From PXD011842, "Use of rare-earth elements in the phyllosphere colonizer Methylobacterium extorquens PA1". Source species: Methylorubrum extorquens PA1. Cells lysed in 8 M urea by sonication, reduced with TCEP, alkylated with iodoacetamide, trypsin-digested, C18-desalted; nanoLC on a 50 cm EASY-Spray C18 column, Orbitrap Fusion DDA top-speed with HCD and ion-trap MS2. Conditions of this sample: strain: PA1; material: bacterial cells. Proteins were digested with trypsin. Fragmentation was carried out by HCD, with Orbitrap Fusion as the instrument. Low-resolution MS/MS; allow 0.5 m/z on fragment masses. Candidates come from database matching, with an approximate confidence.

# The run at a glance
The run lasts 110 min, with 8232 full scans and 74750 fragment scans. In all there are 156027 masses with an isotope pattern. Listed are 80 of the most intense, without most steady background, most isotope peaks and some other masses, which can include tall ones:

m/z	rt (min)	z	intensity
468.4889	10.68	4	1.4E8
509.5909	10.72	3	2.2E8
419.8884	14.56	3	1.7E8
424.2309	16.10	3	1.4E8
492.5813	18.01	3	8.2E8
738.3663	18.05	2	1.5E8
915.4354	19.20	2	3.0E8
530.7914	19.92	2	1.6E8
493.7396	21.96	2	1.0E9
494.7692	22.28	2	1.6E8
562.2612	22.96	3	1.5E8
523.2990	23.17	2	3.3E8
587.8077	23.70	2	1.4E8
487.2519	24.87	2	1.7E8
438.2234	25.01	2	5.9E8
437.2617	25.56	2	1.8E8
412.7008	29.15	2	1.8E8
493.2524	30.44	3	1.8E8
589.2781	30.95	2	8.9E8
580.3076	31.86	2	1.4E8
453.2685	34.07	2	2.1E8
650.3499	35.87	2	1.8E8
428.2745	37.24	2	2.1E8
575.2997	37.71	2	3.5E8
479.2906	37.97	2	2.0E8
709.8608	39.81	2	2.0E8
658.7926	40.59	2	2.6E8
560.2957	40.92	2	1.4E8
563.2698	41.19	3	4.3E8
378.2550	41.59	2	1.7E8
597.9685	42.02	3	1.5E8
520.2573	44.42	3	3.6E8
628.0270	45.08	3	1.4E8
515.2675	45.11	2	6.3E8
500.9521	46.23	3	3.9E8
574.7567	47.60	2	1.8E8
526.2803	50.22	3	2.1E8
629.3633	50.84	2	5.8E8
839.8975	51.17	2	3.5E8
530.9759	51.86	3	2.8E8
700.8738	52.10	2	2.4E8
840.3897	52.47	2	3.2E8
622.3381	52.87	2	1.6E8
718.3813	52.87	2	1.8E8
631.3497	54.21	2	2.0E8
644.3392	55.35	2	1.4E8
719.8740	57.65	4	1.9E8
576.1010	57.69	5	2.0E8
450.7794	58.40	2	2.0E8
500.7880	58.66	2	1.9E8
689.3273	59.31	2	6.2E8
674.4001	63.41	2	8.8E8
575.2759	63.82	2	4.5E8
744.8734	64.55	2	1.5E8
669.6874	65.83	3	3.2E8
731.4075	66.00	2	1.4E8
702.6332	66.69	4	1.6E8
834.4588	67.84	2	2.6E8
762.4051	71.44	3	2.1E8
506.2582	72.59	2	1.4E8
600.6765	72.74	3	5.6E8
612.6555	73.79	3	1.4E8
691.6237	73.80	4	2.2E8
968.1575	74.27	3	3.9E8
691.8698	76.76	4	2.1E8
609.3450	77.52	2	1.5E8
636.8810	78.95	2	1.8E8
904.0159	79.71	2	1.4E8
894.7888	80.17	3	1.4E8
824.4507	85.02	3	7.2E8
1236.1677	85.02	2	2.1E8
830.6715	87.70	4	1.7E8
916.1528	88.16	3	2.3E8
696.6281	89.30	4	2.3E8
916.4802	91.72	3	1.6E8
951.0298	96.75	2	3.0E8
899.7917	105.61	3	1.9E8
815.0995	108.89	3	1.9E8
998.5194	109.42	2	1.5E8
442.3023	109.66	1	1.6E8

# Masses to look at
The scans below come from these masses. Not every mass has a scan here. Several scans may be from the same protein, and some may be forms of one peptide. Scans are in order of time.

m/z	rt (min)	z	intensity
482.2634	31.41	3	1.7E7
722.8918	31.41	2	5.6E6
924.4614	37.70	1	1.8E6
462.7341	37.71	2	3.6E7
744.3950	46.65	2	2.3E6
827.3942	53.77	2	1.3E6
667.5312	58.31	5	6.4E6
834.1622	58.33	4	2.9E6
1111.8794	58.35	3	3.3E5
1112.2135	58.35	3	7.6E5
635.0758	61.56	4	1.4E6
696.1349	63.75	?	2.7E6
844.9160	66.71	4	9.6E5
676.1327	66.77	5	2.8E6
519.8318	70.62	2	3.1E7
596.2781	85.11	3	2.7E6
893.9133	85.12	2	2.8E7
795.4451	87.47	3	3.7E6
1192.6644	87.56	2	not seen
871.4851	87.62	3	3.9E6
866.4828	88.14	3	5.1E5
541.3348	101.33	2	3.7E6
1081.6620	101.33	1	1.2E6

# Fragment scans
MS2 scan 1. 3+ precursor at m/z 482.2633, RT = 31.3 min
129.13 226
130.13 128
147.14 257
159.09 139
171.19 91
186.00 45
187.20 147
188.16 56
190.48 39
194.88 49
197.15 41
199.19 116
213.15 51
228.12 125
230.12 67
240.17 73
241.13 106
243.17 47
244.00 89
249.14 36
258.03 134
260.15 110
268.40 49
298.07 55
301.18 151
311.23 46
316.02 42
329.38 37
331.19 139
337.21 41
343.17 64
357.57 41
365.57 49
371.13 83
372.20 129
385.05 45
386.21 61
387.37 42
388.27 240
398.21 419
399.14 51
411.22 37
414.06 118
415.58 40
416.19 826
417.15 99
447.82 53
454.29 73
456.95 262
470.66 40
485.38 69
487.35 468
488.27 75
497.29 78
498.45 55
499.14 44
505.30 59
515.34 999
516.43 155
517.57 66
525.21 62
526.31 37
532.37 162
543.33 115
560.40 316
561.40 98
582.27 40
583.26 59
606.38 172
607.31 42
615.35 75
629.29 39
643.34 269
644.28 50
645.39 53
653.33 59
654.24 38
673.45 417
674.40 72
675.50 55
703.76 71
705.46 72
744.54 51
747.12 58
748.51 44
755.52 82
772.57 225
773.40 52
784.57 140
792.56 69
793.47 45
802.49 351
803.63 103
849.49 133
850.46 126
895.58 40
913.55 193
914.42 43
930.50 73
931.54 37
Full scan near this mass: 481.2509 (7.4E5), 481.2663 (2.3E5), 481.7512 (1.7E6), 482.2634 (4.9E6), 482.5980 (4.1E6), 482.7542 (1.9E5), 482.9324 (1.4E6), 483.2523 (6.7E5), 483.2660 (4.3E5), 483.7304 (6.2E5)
Interpretation: RATSVQEINDAIK
Posterior probability: 99%
Peaks accounted for: a1 or y1-H2O = 129.13, y1 = 147.14, b2 = 228.12, y2-NH3 = 243.17, y2 = 260.15, a3 = 301.18, b3-H2O = 311.23, y3 = 331.19, y6²⁺ = 337.21, a4 = 388.27, b4-H2O = 398.21, b4-H2O isotope = 399.14, b4 = 416.19, b4 isotope = 417.15, y8-H2O²⁺ = 456.95, a5 = 487.35, b5-H2O = 497.29, b5 or y9²⁺ = 515.34, y5-NH3 = 543.33, y5 = 560.40, y5 isotope = 561.40, b6 = 643.34, b6 isotope = 644.28, y6 = 673.45, y6 isotope = 674.40, b7 = 772.57, b7 isotope = 773.40, y7 = 802.49, y7 isotope = 803.63, y8-NH3 = 913.55, y8-NH3 isotope = 914.42, y8 = 930.50, y8 isotope = 931.54

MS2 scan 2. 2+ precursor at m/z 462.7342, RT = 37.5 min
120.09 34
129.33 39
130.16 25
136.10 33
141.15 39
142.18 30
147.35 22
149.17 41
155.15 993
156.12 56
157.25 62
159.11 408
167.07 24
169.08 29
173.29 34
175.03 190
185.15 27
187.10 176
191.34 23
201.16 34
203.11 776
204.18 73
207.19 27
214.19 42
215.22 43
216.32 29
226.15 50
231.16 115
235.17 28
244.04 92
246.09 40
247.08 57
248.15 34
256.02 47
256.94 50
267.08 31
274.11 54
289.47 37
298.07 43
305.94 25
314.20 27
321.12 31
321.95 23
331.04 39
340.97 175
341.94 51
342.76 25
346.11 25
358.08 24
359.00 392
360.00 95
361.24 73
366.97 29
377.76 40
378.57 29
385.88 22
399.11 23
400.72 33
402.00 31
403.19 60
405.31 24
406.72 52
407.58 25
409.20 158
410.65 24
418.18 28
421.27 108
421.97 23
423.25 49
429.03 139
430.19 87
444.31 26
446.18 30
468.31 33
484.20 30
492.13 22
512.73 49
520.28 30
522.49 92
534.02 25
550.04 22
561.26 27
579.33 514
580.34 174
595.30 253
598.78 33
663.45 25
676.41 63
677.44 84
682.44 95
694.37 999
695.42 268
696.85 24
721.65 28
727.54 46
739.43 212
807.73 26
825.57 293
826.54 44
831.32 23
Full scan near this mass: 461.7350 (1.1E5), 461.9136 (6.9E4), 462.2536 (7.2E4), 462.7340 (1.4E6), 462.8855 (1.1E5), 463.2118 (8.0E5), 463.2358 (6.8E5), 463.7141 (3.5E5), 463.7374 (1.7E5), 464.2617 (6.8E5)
Interpretation: VMDGTFVR
Posterior probability: 99%
Peaks accounted for: F immonium = 120.09, y1 = 175.03, a2 = 203.11, b2 = 231.16, y2 = 274.11, b3 = 346.11, b4 = 403.19, y3 = 421.27, y4 = 522.49, y5 = 579.33, y5 isotope = 580.34, y6-H2O = 676.41, y6-NH3 = 677.44, y6 = 694.37, y6 isotope = 695.42, y7 = 825.57, y7 isotope = 826.54

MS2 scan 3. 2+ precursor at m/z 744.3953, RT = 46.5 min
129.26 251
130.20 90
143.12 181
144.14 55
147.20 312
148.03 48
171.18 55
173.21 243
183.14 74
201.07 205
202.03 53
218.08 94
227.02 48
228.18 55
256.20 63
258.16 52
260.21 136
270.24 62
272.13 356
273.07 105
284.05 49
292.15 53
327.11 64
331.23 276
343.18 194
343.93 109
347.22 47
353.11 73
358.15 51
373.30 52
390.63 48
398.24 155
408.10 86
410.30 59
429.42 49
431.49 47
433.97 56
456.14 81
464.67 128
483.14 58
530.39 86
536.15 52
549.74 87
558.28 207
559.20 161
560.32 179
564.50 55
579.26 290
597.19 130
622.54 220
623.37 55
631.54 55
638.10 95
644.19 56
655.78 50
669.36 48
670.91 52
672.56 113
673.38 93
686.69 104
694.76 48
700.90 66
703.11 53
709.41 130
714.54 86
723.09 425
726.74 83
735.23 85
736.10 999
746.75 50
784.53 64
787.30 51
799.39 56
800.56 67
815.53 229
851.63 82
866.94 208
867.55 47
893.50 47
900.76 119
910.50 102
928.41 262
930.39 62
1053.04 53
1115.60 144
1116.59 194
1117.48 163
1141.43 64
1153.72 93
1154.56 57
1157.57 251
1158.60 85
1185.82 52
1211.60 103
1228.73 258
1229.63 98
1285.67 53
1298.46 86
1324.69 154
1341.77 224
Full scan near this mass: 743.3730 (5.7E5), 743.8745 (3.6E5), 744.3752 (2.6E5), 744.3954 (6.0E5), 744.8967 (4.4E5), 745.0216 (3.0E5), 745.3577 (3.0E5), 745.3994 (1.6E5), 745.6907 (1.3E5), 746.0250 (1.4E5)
Interpretation: [+43.0058]-RATSVQEINDAIK
Posterior probability: 30%
Peaks accounted for: y1-H2O = 129.26, y1 = 147.20, y2 = 260.21, y3 = 331.23, a5 = 530.39, b5 = 558.28, y5 = 560.32, b6-NH3 = 669.36, prec-H2O²⁺ = 735.23, y7-H2O = 784.53, b7 = 815.53, b8-H2O = 910.50, b8 = 928.41, y8 = 930.39, y10 = 1116.59, y10 isotope = 1117.48, b10 = 1157.57, b10 isotope = 1158.60, b11-NH3 = 1211.60, b11 = 1228.73, b11 isotope = 1229.63, b12-NH3 = 1324.69, b12 = 1341.77

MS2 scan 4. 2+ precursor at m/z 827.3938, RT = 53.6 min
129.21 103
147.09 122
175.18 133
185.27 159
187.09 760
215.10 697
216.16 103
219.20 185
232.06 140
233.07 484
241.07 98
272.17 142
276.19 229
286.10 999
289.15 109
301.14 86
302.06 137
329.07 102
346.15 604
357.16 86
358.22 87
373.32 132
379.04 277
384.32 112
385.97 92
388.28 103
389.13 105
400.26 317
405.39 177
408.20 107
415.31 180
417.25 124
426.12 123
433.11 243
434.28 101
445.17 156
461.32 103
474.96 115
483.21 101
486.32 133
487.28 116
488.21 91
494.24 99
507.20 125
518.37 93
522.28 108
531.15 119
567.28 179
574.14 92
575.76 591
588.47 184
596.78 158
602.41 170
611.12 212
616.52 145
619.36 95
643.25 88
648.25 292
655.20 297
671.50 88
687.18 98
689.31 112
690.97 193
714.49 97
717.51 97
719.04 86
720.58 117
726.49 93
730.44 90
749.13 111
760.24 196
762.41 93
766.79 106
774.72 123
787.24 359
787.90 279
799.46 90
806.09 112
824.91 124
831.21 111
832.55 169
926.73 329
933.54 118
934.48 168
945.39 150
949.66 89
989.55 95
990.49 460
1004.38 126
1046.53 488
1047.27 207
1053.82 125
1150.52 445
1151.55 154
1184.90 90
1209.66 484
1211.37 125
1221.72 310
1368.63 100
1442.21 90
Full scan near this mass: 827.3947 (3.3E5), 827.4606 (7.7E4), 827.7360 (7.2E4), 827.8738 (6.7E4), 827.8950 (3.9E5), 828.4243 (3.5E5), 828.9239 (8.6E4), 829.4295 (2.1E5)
Interpretation: TLAFAC[+57.0215]GTDEQALEK
Posterior probability: 99%
Peaks accounted for: y1-H2O = 129.21, y1 = 147.09, a2 = 187.09, b2 = 215.10, y2 = 276.19, b3 = 286.10, y3 = 389.13, b4-H2O = 415.31, b4 = 433.11, b5-H2O = 486.32, y10²⁺ = 575.76, y5 = 588.47, y6 = 717.51, y13²⁺ = 720.58, y7 = 832.55, y8 = 933.54, y9 = 990.49, y10 = 1150.52, y10 isotope = 1151.55, y11 = 1221.72, y12 = 1368.63

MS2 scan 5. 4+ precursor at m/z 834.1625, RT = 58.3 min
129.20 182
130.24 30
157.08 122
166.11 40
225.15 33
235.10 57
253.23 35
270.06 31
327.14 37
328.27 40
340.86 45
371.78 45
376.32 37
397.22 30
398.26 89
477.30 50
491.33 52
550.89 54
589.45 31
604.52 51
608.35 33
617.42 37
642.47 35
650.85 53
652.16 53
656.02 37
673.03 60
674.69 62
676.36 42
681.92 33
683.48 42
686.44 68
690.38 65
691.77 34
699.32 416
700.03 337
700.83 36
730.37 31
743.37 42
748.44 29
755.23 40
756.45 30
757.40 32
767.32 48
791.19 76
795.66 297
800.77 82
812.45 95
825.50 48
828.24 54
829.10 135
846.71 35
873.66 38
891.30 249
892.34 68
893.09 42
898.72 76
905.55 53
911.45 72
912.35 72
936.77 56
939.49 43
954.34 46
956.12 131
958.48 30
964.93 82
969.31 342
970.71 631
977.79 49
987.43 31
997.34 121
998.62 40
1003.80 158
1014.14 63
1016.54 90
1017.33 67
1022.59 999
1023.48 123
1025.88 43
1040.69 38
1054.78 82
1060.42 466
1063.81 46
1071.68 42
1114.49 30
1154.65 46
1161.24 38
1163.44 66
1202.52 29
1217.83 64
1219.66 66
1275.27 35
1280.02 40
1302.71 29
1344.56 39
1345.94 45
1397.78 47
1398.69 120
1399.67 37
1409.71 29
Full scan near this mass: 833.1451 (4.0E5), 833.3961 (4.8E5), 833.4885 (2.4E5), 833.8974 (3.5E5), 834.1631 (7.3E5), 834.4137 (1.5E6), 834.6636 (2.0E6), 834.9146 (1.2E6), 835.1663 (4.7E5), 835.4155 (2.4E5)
Interpretation: GVLGVTDRPNVSIDFNHDPHSSTFHLDQTK
Posterior probability: 98%
Peaks accounted for: a2 or y1-H2O = 129.20, b2 = 157.08, b3 = 270.06, b4 = 327.14, y3 = 376.32, a5 = 398.26, y4 = 491.33, b7 = 642.47, y12²⁺ = 699.32, y16²⁺ = 956.12, b18²⁺ = 969.31, y26-H2O³⁺ = 997.34, y27-H2O³⁺ or y27-NH3³⁺ = 1016.54, y27³⁺ = 1022.59, y12 = 1397.78

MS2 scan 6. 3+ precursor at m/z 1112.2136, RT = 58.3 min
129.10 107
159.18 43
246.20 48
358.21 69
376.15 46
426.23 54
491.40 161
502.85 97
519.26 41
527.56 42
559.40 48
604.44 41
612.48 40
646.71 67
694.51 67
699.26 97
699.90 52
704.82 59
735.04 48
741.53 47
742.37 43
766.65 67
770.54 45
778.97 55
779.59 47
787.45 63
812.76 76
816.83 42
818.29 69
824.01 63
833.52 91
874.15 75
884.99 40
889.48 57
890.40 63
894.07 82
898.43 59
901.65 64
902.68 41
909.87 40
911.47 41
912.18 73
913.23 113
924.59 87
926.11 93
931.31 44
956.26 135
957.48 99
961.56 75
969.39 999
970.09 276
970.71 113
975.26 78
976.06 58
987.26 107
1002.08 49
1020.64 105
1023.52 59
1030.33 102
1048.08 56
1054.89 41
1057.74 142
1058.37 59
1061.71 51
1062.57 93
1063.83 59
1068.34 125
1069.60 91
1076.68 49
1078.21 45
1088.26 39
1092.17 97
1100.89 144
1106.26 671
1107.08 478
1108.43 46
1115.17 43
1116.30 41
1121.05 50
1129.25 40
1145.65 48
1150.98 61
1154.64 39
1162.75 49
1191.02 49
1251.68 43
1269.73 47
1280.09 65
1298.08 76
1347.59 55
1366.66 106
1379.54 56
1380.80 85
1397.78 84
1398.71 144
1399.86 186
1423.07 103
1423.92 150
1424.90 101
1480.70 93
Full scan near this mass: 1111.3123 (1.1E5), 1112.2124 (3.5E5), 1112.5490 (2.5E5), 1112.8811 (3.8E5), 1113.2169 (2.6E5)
Interpretation: GVLGVTDRPNVSIDFNHDPHSSTFHLDQTK with an M+1 precursor
Posterior probability: 60%
Peaks accounted for: a2 or y1-H2O = 129.10, y3-H2O = 358.21, y3 = 376.15, b5 = 426.23, y4 = 491.40, y5 = 604.44, y12²⁺ = 699.26, y6 = 741.53, b17²⁺ = 911.47, y16²⁺ = 956.26, b18²⁺ = 969.39, y9 = 1076.68, prec-H2O³⁺ = 1106.26, y10-H2O = 1145.65, y12 = 1397.78, b14 = 1423.92, b14 isotope = 1424.90

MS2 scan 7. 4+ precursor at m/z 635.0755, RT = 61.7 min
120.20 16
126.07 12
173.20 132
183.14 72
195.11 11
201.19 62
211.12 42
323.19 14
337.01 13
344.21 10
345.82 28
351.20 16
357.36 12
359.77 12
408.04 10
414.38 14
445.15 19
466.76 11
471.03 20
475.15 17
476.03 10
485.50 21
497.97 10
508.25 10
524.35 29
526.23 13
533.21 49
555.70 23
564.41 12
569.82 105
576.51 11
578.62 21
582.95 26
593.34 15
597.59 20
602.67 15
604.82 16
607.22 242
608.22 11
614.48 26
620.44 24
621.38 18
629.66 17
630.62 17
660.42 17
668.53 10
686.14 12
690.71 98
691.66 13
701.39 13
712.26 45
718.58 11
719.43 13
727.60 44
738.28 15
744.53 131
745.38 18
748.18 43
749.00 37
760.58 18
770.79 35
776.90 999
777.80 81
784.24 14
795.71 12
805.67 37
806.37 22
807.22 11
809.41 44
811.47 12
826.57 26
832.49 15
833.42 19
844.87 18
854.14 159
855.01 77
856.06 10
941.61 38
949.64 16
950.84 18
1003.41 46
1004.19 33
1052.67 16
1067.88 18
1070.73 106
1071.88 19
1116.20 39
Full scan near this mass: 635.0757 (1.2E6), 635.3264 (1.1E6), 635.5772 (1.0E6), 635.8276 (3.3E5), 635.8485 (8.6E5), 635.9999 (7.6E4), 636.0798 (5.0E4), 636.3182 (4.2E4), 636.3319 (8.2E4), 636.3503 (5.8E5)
Interpretation: no peptide assigned

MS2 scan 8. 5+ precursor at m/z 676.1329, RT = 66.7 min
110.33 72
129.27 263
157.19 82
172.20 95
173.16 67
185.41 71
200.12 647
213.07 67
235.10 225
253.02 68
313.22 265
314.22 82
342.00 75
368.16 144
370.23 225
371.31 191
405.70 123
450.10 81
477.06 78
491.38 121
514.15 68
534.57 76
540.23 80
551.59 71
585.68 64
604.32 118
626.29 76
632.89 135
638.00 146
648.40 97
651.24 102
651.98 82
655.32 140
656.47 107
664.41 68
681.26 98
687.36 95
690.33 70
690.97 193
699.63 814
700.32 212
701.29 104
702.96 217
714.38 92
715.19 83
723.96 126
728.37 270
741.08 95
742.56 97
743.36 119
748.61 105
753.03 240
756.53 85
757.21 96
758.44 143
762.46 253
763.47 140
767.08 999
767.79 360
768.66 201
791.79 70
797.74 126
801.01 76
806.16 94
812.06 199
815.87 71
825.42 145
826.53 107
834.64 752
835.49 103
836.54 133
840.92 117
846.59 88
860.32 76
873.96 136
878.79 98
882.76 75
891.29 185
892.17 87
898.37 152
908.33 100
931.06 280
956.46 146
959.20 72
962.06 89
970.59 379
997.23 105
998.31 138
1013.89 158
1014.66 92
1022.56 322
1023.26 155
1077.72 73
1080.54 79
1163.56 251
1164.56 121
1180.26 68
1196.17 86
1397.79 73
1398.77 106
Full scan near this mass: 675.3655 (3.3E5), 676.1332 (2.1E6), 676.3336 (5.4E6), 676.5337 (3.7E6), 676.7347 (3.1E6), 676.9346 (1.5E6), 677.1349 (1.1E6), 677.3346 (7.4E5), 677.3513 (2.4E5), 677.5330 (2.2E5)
Relative to scan 5, this peptide measures about 43.01 Da heavier. The peaks in common include that scan's y4, y12, y12²⁺ and y27³⁺. Shifted by that mass: scan 5's b2 to 200.12, b3 to 313.22, b4 to 370.23.
Interpretation: [+43.0058]-GVLGVTDRPNVSIDFNHDPHSSTFHLDQTK
Posterior probability: 85%
Peaks accounted for: H immonium = 110.33, a2 = 172.20, b2 = 200.12, b3 = 313.22, b4 = 370.23, y4 = 491.38, y5 = 604.32, y12²⁺ = 699.63, b21³⁺ = 767.79, y14²⁺ = 825.42, y15²⁺ = 882.76, y23³⁺ = 898.37, y25³⁺ = 970.59, y17²⁺ = 1013.89, y27³⁺ = 1022.56, b29³⁺ = 1077.72, y10 = 1163.56, y10 isotope = 1164.56, y12 = 1397.79

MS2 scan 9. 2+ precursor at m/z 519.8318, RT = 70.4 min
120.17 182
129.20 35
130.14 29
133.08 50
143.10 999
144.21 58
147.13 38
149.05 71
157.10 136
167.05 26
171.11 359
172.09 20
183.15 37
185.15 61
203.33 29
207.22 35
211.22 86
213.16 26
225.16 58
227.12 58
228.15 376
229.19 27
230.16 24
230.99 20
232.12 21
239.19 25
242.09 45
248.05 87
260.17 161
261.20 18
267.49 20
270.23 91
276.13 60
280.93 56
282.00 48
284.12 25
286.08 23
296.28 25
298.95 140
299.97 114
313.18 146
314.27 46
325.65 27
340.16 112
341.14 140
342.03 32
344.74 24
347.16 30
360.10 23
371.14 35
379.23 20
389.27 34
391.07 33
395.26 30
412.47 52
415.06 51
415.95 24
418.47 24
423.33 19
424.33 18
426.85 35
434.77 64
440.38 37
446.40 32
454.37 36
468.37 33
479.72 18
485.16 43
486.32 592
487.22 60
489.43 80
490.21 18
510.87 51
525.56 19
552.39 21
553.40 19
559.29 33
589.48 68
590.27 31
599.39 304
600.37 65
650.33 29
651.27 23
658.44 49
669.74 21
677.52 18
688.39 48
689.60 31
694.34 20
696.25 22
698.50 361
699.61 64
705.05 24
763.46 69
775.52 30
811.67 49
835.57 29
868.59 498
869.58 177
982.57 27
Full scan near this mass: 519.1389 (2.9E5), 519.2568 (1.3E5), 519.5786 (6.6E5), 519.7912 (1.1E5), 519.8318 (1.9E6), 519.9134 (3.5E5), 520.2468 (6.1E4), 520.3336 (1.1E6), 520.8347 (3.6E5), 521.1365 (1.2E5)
Interpretation: AVGLVLPELK
Posterior probability: 99%
Peaks accounted for: a2 = 143.10, y1 = 147.13, b2 = 171.11, b3 = 228.15, y2 = 260.17, a4 = 313.18, b4 = 341.14, y3 = 389.27, b5 = 440.38, y4 = 486.32, y4 isotope = 487.22, b6 = 553.40, y5 = 599.39, y5 isotope = 600.37, y6 = 698.50, y6 isotope = 699.61, y8 = 868.59, y8 isotope = 869.58

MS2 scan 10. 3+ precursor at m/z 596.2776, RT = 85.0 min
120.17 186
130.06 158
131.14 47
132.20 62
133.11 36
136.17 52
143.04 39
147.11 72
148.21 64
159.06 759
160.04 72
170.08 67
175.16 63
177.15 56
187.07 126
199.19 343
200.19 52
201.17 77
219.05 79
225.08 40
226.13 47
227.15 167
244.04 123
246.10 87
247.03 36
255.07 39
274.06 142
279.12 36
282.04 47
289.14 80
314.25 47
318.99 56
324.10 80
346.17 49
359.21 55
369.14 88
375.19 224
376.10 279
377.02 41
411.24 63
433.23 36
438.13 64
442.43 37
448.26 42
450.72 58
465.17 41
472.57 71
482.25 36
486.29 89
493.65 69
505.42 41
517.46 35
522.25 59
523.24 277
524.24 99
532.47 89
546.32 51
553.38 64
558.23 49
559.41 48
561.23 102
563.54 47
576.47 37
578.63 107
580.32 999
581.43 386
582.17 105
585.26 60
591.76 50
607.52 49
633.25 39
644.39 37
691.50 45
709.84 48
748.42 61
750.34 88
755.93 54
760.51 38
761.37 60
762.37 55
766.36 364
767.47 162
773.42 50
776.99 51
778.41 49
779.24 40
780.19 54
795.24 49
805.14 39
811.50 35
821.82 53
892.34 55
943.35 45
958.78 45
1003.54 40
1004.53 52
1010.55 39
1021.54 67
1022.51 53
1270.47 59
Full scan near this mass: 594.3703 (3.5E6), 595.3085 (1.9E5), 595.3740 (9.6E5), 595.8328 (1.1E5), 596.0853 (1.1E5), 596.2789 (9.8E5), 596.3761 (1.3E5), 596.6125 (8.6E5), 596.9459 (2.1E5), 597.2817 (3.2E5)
Interpretation: ILSWYDNEWGFSNR
Posterior probability: 99%
Peaks accounted for: F immonium = 120.17, W immonium = 159.06, y1 = 175.16, a2 = 199.19, b2 = 227.15, y2 = 289.14, b3 = 314.25, y3 = 376.10, y3 isotope = 377.02, y7²⁺ = 448.26, b4-H2O = 482.25, y4 = 523.24, y4 isotope = 524.24, y5 = 580.32, y5 isotope = 581.43, y10²⁺ = 644.39, y6 = 766.36, y6 isotope = 767.47, b6 = 778.41, b7 = 892.34, b8 = 1021.54, b8 isotope = 1022.51

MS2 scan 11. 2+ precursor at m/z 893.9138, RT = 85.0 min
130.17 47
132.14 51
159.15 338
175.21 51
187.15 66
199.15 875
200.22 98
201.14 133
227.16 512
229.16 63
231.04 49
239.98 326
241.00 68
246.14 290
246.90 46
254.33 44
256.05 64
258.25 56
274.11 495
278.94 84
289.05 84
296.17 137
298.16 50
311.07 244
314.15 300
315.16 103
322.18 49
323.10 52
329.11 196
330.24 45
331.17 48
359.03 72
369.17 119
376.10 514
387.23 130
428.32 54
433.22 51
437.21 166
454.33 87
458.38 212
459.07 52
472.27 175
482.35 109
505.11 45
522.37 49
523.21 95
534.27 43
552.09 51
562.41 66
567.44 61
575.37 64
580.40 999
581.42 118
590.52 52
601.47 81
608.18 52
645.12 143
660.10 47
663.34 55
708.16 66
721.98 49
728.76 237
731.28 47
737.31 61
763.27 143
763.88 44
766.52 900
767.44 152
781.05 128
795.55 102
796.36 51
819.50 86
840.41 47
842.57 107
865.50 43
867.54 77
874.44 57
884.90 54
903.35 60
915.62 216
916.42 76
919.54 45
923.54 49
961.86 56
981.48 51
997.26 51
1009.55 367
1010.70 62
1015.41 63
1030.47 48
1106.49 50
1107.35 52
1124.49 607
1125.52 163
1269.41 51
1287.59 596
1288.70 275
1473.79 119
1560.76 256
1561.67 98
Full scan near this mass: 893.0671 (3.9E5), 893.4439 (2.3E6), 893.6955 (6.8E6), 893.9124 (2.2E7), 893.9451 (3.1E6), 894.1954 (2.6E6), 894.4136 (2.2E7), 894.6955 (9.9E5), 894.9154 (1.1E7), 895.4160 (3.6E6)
Same neutral mass as scan 10, in a different charge state and at about the same time. The peaks in common include that scan's b2, b3, y1, y2, y3, y4, y5 and y6.
Interpretation: ILSWYDNEWGFSNR
Posterior probability: 99%
Peaks accounted for: W immonium = 159.15, y1 = 175.21, a2 = 199.15, b2 = 227.16, y2 = 289.05, b3-H2O = 296.17, b3 = 314.15, y3 = 376.10, a4 = 472.27, b4-H2O = 482.35, y4 = 523.21, y5-H2O = 562.41, y5 = 580.40, y5 isotope = 581.42, b5 = 663.34, y11²⁺ = 737.31, y6 = 766.52, y6 isotope = 767.44, y12²⁺ = 781.05, b7-H2O = 874.44, y8 = 1009.55, y8 isotope = 1010.70, y9-H2O = 1106.49, y9 = 1124.49, y9 isotope = 1125.52, y10 = 1287.59, y10 isotope = 1288.70, y11 = 1473.79, y12 = 1560.76, y12 isotope = 1561.67

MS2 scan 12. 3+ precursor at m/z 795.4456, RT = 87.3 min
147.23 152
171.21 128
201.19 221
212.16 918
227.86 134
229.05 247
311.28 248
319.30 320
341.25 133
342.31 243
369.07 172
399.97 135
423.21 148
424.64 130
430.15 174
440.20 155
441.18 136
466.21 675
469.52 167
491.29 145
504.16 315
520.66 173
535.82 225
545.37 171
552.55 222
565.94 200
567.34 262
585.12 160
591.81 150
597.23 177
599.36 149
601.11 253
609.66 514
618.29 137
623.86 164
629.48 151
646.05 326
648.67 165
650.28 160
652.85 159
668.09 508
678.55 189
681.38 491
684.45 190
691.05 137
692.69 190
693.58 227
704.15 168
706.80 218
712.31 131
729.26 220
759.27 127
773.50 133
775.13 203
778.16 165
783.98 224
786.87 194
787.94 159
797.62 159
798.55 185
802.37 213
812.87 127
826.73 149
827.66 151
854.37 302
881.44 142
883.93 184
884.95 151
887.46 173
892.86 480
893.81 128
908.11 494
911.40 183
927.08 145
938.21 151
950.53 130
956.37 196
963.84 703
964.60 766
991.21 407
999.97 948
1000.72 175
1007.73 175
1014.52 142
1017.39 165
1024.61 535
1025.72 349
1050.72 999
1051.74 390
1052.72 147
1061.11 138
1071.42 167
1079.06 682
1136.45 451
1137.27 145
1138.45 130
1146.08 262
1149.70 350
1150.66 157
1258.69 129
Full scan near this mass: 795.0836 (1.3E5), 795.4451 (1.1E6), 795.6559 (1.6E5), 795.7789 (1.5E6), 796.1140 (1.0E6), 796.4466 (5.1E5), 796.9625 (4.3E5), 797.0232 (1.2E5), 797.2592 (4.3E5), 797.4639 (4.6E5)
Interpretation: LDGTAIRVPTPNVSAVDLVFTAK
Posterior probability: 99%
Peaks accounted for: y1 = 147.23, a2 or y2-NH3 = 201.19, y3 = 319.30, y4 = 466.21, b12-H2O²⁺ = 609.66, b13²⁺ = 668.09, y6 = 678.55, y13²⁺ = 681.38, b8 = 826.73, b17²⁺ = 854.37, y8 = 892.86, y8 isotope = 893.81, y9 = 963.84, y19²⁺ = 999.97, b10 = 1024.61, b10 isotope = 1025.72, y10 = 1050.72, y10 isotope = 1051.74, y21²⁺ = 1079.06, y22²⁺ = 1136.45, y11 = 1149.70, y11 isotope = 1150.66

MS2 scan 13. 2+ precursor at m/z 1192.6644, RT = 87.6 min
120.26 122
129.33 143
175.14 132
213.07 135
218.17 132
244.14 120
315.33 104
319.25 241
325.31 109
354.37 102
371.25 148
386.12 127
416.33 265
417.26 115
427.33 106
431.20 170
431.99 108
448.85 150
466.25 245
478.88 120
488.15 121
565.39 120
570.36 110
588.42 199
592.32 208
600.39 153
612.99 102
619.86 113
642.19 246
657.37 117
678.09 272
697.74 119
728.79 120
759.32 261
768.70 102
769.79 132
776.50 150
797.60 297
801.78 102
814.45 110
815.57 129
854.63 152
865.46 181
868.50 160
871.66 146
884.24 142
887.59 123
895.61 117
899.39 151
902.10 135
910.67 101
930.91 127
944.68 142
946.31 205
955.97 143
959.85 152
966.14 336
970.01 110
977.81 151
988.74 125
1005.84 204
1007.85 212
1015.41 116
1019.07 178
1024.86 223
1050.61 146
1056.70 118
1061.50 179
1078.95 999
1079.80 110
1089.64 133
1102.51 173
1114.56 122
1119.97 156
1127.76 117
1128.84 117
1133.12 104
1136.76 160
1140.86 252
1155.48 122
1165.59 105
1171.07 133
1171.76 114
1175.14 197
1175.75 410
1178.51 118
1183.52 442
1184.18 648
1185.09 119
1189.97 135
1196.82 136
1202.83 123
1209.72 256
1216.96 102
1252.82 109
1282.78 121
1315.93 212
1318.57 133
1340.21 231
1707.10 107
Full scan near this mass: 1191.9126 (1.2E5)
Same neutral mass as scan 12, at another charge and at about the same time. Recurring here: that scan's y3, y4, y10 and y21²⁺.
Interpretation: LDGTAIRVPTPNVSAVDLVFTAK
Posterior probability: 90%
Peaks accounted for: F immonium = 120.26, y2 = 218.17, y3 = 319.25, y4 = 466.25, y5 = 565.39, y7-NH3 = 776.50, a9 = 895.61, y10 = 1050.61, y21²⁺ = 1078.95, prec-H2O²⁺ = 1183.52, b17 = 1707.10

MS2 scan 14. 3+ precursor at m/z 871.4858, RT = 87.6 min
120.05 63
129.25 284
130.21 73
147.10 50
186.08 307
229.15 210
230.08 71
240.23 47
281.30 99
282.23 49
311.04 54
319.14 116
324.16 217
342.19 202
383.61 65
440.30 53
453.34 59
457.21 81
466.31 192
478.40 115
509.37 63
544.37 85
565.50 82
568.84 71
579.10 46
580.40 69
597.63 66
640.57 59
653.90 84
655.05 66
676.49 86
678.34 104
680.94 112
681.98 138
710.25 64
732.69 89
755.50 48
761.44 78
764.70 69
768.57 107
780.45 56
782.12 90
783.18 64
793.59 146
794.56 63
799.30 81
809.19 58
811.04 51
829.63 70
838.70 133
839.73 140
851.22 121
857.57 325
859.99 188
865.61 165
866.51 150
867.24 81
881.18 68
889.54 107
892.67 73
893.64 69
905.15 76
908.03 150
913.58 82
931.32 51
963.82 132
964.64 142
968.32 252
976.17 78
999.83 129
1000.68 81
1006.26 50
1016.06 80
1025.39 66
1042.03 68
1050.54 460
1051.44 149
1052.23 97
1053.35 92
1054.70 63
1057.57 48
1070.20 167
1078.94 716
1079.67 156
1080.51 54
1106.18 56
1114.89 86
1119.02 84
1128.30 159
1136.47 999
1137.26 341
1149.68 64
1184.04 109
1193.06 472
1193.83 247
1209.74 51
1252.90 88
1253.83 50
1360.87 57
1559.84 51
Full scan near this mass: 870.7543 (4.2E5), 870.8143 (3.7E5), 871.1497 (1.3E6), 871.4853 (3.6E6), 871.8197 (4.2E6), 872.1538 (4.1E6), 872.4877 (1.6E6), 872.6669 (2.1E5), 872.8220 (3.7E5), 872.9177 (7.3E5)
Interpretation: GK[+43.0058]LDGTAIRVPTPNVSAVDLVFTAK
Posterior probability: 50%
Not ruled out: [+43.0058]-GKLDGTAIRVPTPNVSAVDLVFTAK, 30%
Peaks accounted for (top candidate): F immonium = 120.05, y1 = 147.10, b2 = 229.15, y3 = 319.14, b3-H2O = 324.16, b3 = 342.19, b4-NH3 = 440.30, b4 = 457.21, y4 = 466.31, b9²⁺ = 478.40, y6 = 678.34, y13²⁺ = 680.94, b14²⁺ = 732.69, b15²⁺ = 782.12, y7 = 793.59, y7 isotope = 794.56, b8 or b23³⁺ = 799.30, y16²⁺ = 829.63, prec-H2O³⁺ = 865.61, y8 = 892.67, b19²⁺ = 968.32, y19²⁺ = 999.83, y10 = 1050.54, y10 isotope = 1051.44, b10 = 1054.70, y21²⁺ = 1078.94, y22²⁺ = 1136.47, y11 = 1149.68, y23²⁺ = 1193.06, y13 = 1360.87

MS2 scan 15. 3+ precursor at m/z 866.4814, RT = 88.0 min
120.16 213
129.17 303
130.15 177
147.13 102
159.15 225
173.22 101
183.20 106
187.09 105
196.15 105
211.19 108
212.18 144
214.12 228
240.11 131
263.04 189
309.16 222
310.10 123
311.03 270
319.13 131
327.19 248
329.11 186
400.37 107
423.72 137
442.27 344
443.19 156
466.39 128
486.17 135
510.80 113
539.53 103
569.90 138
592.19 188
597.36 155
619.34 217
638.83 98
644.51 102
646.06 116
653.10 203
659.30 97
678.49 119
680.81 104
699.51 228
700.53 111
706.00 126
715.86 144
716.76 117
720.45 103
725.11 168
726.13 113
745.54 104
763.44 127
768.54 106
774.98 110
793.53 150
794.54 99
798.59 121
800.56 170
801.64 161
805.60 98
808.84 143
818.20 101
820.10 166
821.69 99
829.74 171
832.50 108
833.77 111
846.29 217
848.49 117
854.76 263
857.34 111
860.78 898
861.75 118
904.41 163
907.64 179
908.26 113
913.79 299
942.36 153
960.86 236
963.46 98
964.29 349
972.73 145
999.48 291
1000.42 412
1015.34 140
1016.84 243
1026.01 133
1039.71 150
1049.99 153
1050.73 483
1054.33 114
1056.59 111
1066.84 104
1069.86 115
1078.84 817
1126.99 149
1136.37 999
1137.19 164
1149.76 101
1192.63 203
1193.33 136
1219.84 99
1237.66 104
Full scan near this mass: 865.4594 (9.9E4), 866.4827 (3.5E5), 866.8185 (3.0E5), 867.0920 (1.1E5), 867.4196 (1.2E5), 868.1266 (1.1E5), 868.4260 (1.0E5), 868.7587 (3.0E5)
Against scan 12, the neutral mass is about 213.11 Da heavier. The peaks in common include that scan's y3, y4, y6, y9, y11, y19²⁺, y21²⁺ and y22²⁺. Moved by the same mass: that scan's b10 to 1237.66 (b12 here).
Interpretation: [+27.9949]-GKLDGTAIRVPTPNVSAVDLVFTAK
Posterior probability: 75%
Peaks accounted for: F immonium = 120.16, y1-H2O = 129.17, y1 = 147.13, b2-H2O = 196.15, b2 = 214.12, b3-H2O = 309.16, y3 = 319.13, b3 = 327.19, b4 = 442.27, y4 = 466.39, b12²⁺ = 619.34, y6 = 678.49, y13²⁺ = 680.81, b14²⁺ = 725.11, y7 = 793.53, y7 isotope = 794.54, y16²⁺ = 829.74, prec-H2O³⁺ = 860.78, y17²⁺ = 907.64, y9 = 963.46, y18²⁺ = 964.29, y19²⁺ = 999.48, b21²⁺ = 1066.84, y21²⁺ = 1078.84, y22²⁺ = 1136.37, y11 = 1149.76, y23²⁺ = 1192.63, b12 = 1237.66

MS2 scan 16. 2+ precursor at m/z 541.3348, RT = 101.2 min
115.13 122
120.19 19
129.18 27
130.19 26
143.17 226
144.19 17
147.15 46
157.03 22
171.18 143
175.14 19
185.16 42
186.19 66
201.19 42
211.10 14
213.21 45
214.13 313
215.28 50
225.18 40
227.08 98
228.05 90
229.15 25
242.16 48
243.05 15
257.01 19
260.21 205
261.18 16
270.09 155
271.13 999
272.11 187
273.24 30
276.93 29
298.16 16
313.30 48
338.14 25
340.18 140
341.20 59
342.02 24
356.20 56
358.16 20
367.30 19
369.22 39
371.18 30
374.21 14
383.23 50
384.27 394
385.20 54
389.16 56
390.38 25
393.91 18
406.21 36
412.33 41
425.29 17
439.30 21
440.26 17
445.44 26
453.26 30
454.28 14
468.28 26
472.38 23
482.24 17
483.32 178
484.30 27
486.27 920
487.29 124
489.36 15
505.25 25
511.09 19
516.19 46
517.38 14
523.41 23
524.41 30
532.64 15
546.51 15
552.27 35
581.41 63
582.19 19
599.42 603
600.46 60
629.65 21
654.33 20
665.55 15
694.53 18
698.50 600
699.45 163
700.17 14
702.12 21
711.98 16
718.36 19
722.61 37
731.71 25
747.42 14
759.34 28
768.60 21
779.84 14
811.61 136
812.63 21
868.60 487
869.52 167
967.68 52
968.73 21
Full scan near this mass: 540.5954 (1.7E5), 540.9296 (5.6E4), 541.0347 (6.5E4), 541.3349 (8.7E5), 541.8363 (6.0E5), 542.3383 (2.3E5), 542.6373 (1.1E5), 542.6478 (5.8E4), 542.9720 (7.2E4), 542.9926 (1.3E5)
Compared with scan 9, the neutral mass is about 43.01 Da heavier. The peaks in common include scan 9's y1, y2, y4, y5, y6 and y8. Shifted by that mass: that scan's b2 to 214.13, b3 to 271.13, b4 to 384.27, b5 to 483.32.
Interpretation: [+43.0058]-AVGLVLPELK
Posterior probability: 90%
Peaks accounted for: b1 = 115.13, y1-H2O = 129.18, y1 = 147.15, a2 = 186.19, b2 = 214.13, y2 = 260.21, b3 = 271.13, a4 = 356.20, b4 = 384.27, b4 isotope = 385.20, y4-H2O = 468.28, b5 = 483.32, b5 isotope = 484.30, y4 = 486.27, y4 isotope = 487.29, y5-H2O = 581.41, y5 = 599.42, y5 isotope = 600.46, y6 = 698.50, y6 isotope = 699.45, y7 = 811.61, y7 isotope = 812.63, y8 = 868.60, y8 isotope = 869.52, y9 = 967.68, y9 isotope = 968.73

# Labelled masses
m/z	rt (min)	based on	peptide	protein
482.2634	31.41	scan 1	RATSVQEINDAIK	gapA
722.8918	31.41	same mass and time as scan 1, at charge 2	RATSVQEINDAIK	gapA
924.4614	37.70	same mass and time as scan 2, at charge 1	VMDGTFVR	gapA
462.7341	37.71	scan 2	VMDGTFVR	gapA
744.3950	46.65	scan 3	[+43.0058]-RATSVQEINDAIK (only a guess)	gapA, if the peptide is right
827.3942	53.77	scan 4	TLAFAC[+57.0215]GTDEQALEK	Uncharacterized protein (A0A1S1NVT4)
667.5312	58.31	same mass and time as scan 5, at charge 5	GVLGVTDRPNVSIDFNHDPHSSTFHLDQTK	gapA
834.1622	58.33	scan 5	GVLGVTDRPNVSIDFNHDPHSSTFHLDQTK	gapA
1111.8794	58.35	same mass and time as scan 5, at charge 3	GVLGVTDRPNVSIDFNHDPHSSTFHLDQTK	gapA
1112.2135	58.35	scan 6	GVLGVTDRPNVSIDFNHDPHSSTFHLDQTK with an M+1 precursor (uncertain)	gapA, if the peptide is right
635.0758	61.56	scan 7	no label	-
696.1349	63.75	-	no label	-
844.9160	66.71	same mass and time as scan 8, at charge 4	[+43.0058]-GVLGVTDRPNVSIDFNHDPHSSTFHLDQTK	gapA
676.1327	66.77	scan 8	[+43.0058]-GVLGVTDRPNVSIDFNHDPHSSTFHLDQTK	gapA
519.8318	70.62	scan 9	AVGLVLPELK	gapA
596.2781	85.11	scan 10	ILSWYDNEWGFSNR	gapA
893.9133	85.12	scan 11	ILSWYDNEWGFSNR	gapA
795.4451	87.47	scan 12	LDGTAIRVPTPNVSAVDLVFTAK	gapA
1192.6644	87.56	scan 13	LDGTAIRVPTPNVSAVDLVFTAK	gapA
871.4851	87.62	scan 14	GK[+43.0058]LDGTAIRVPTPNVSAVDLVFTAK (only a guess)	gapA, if the peptide is right
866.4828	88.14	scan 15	[+27.9949]-GKLDGTAIRVPTPNVSAVDLVFTAK (uncertain)	gapA, if the peptide is right
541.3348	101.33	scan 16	[+43.0058]-AVGLVLPELK	gapA
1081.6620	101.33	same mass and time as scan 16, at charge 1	[+43.0058]-AVGLVLPELK	gapA

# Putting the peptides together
- Scans 1, 2, 5, 8, 9, 10, 11, 12, 13 and 16: 6 peptides of Glyceraldehyde-3-phosphate dehydrogenase (gapA, A0A1P8QU99, Methylorubrum extorquens). These scans cover residues 216-225, 228-263 and 272-323 of its 335 residues. Scans 3, 6, 14 and 15 may belong here too.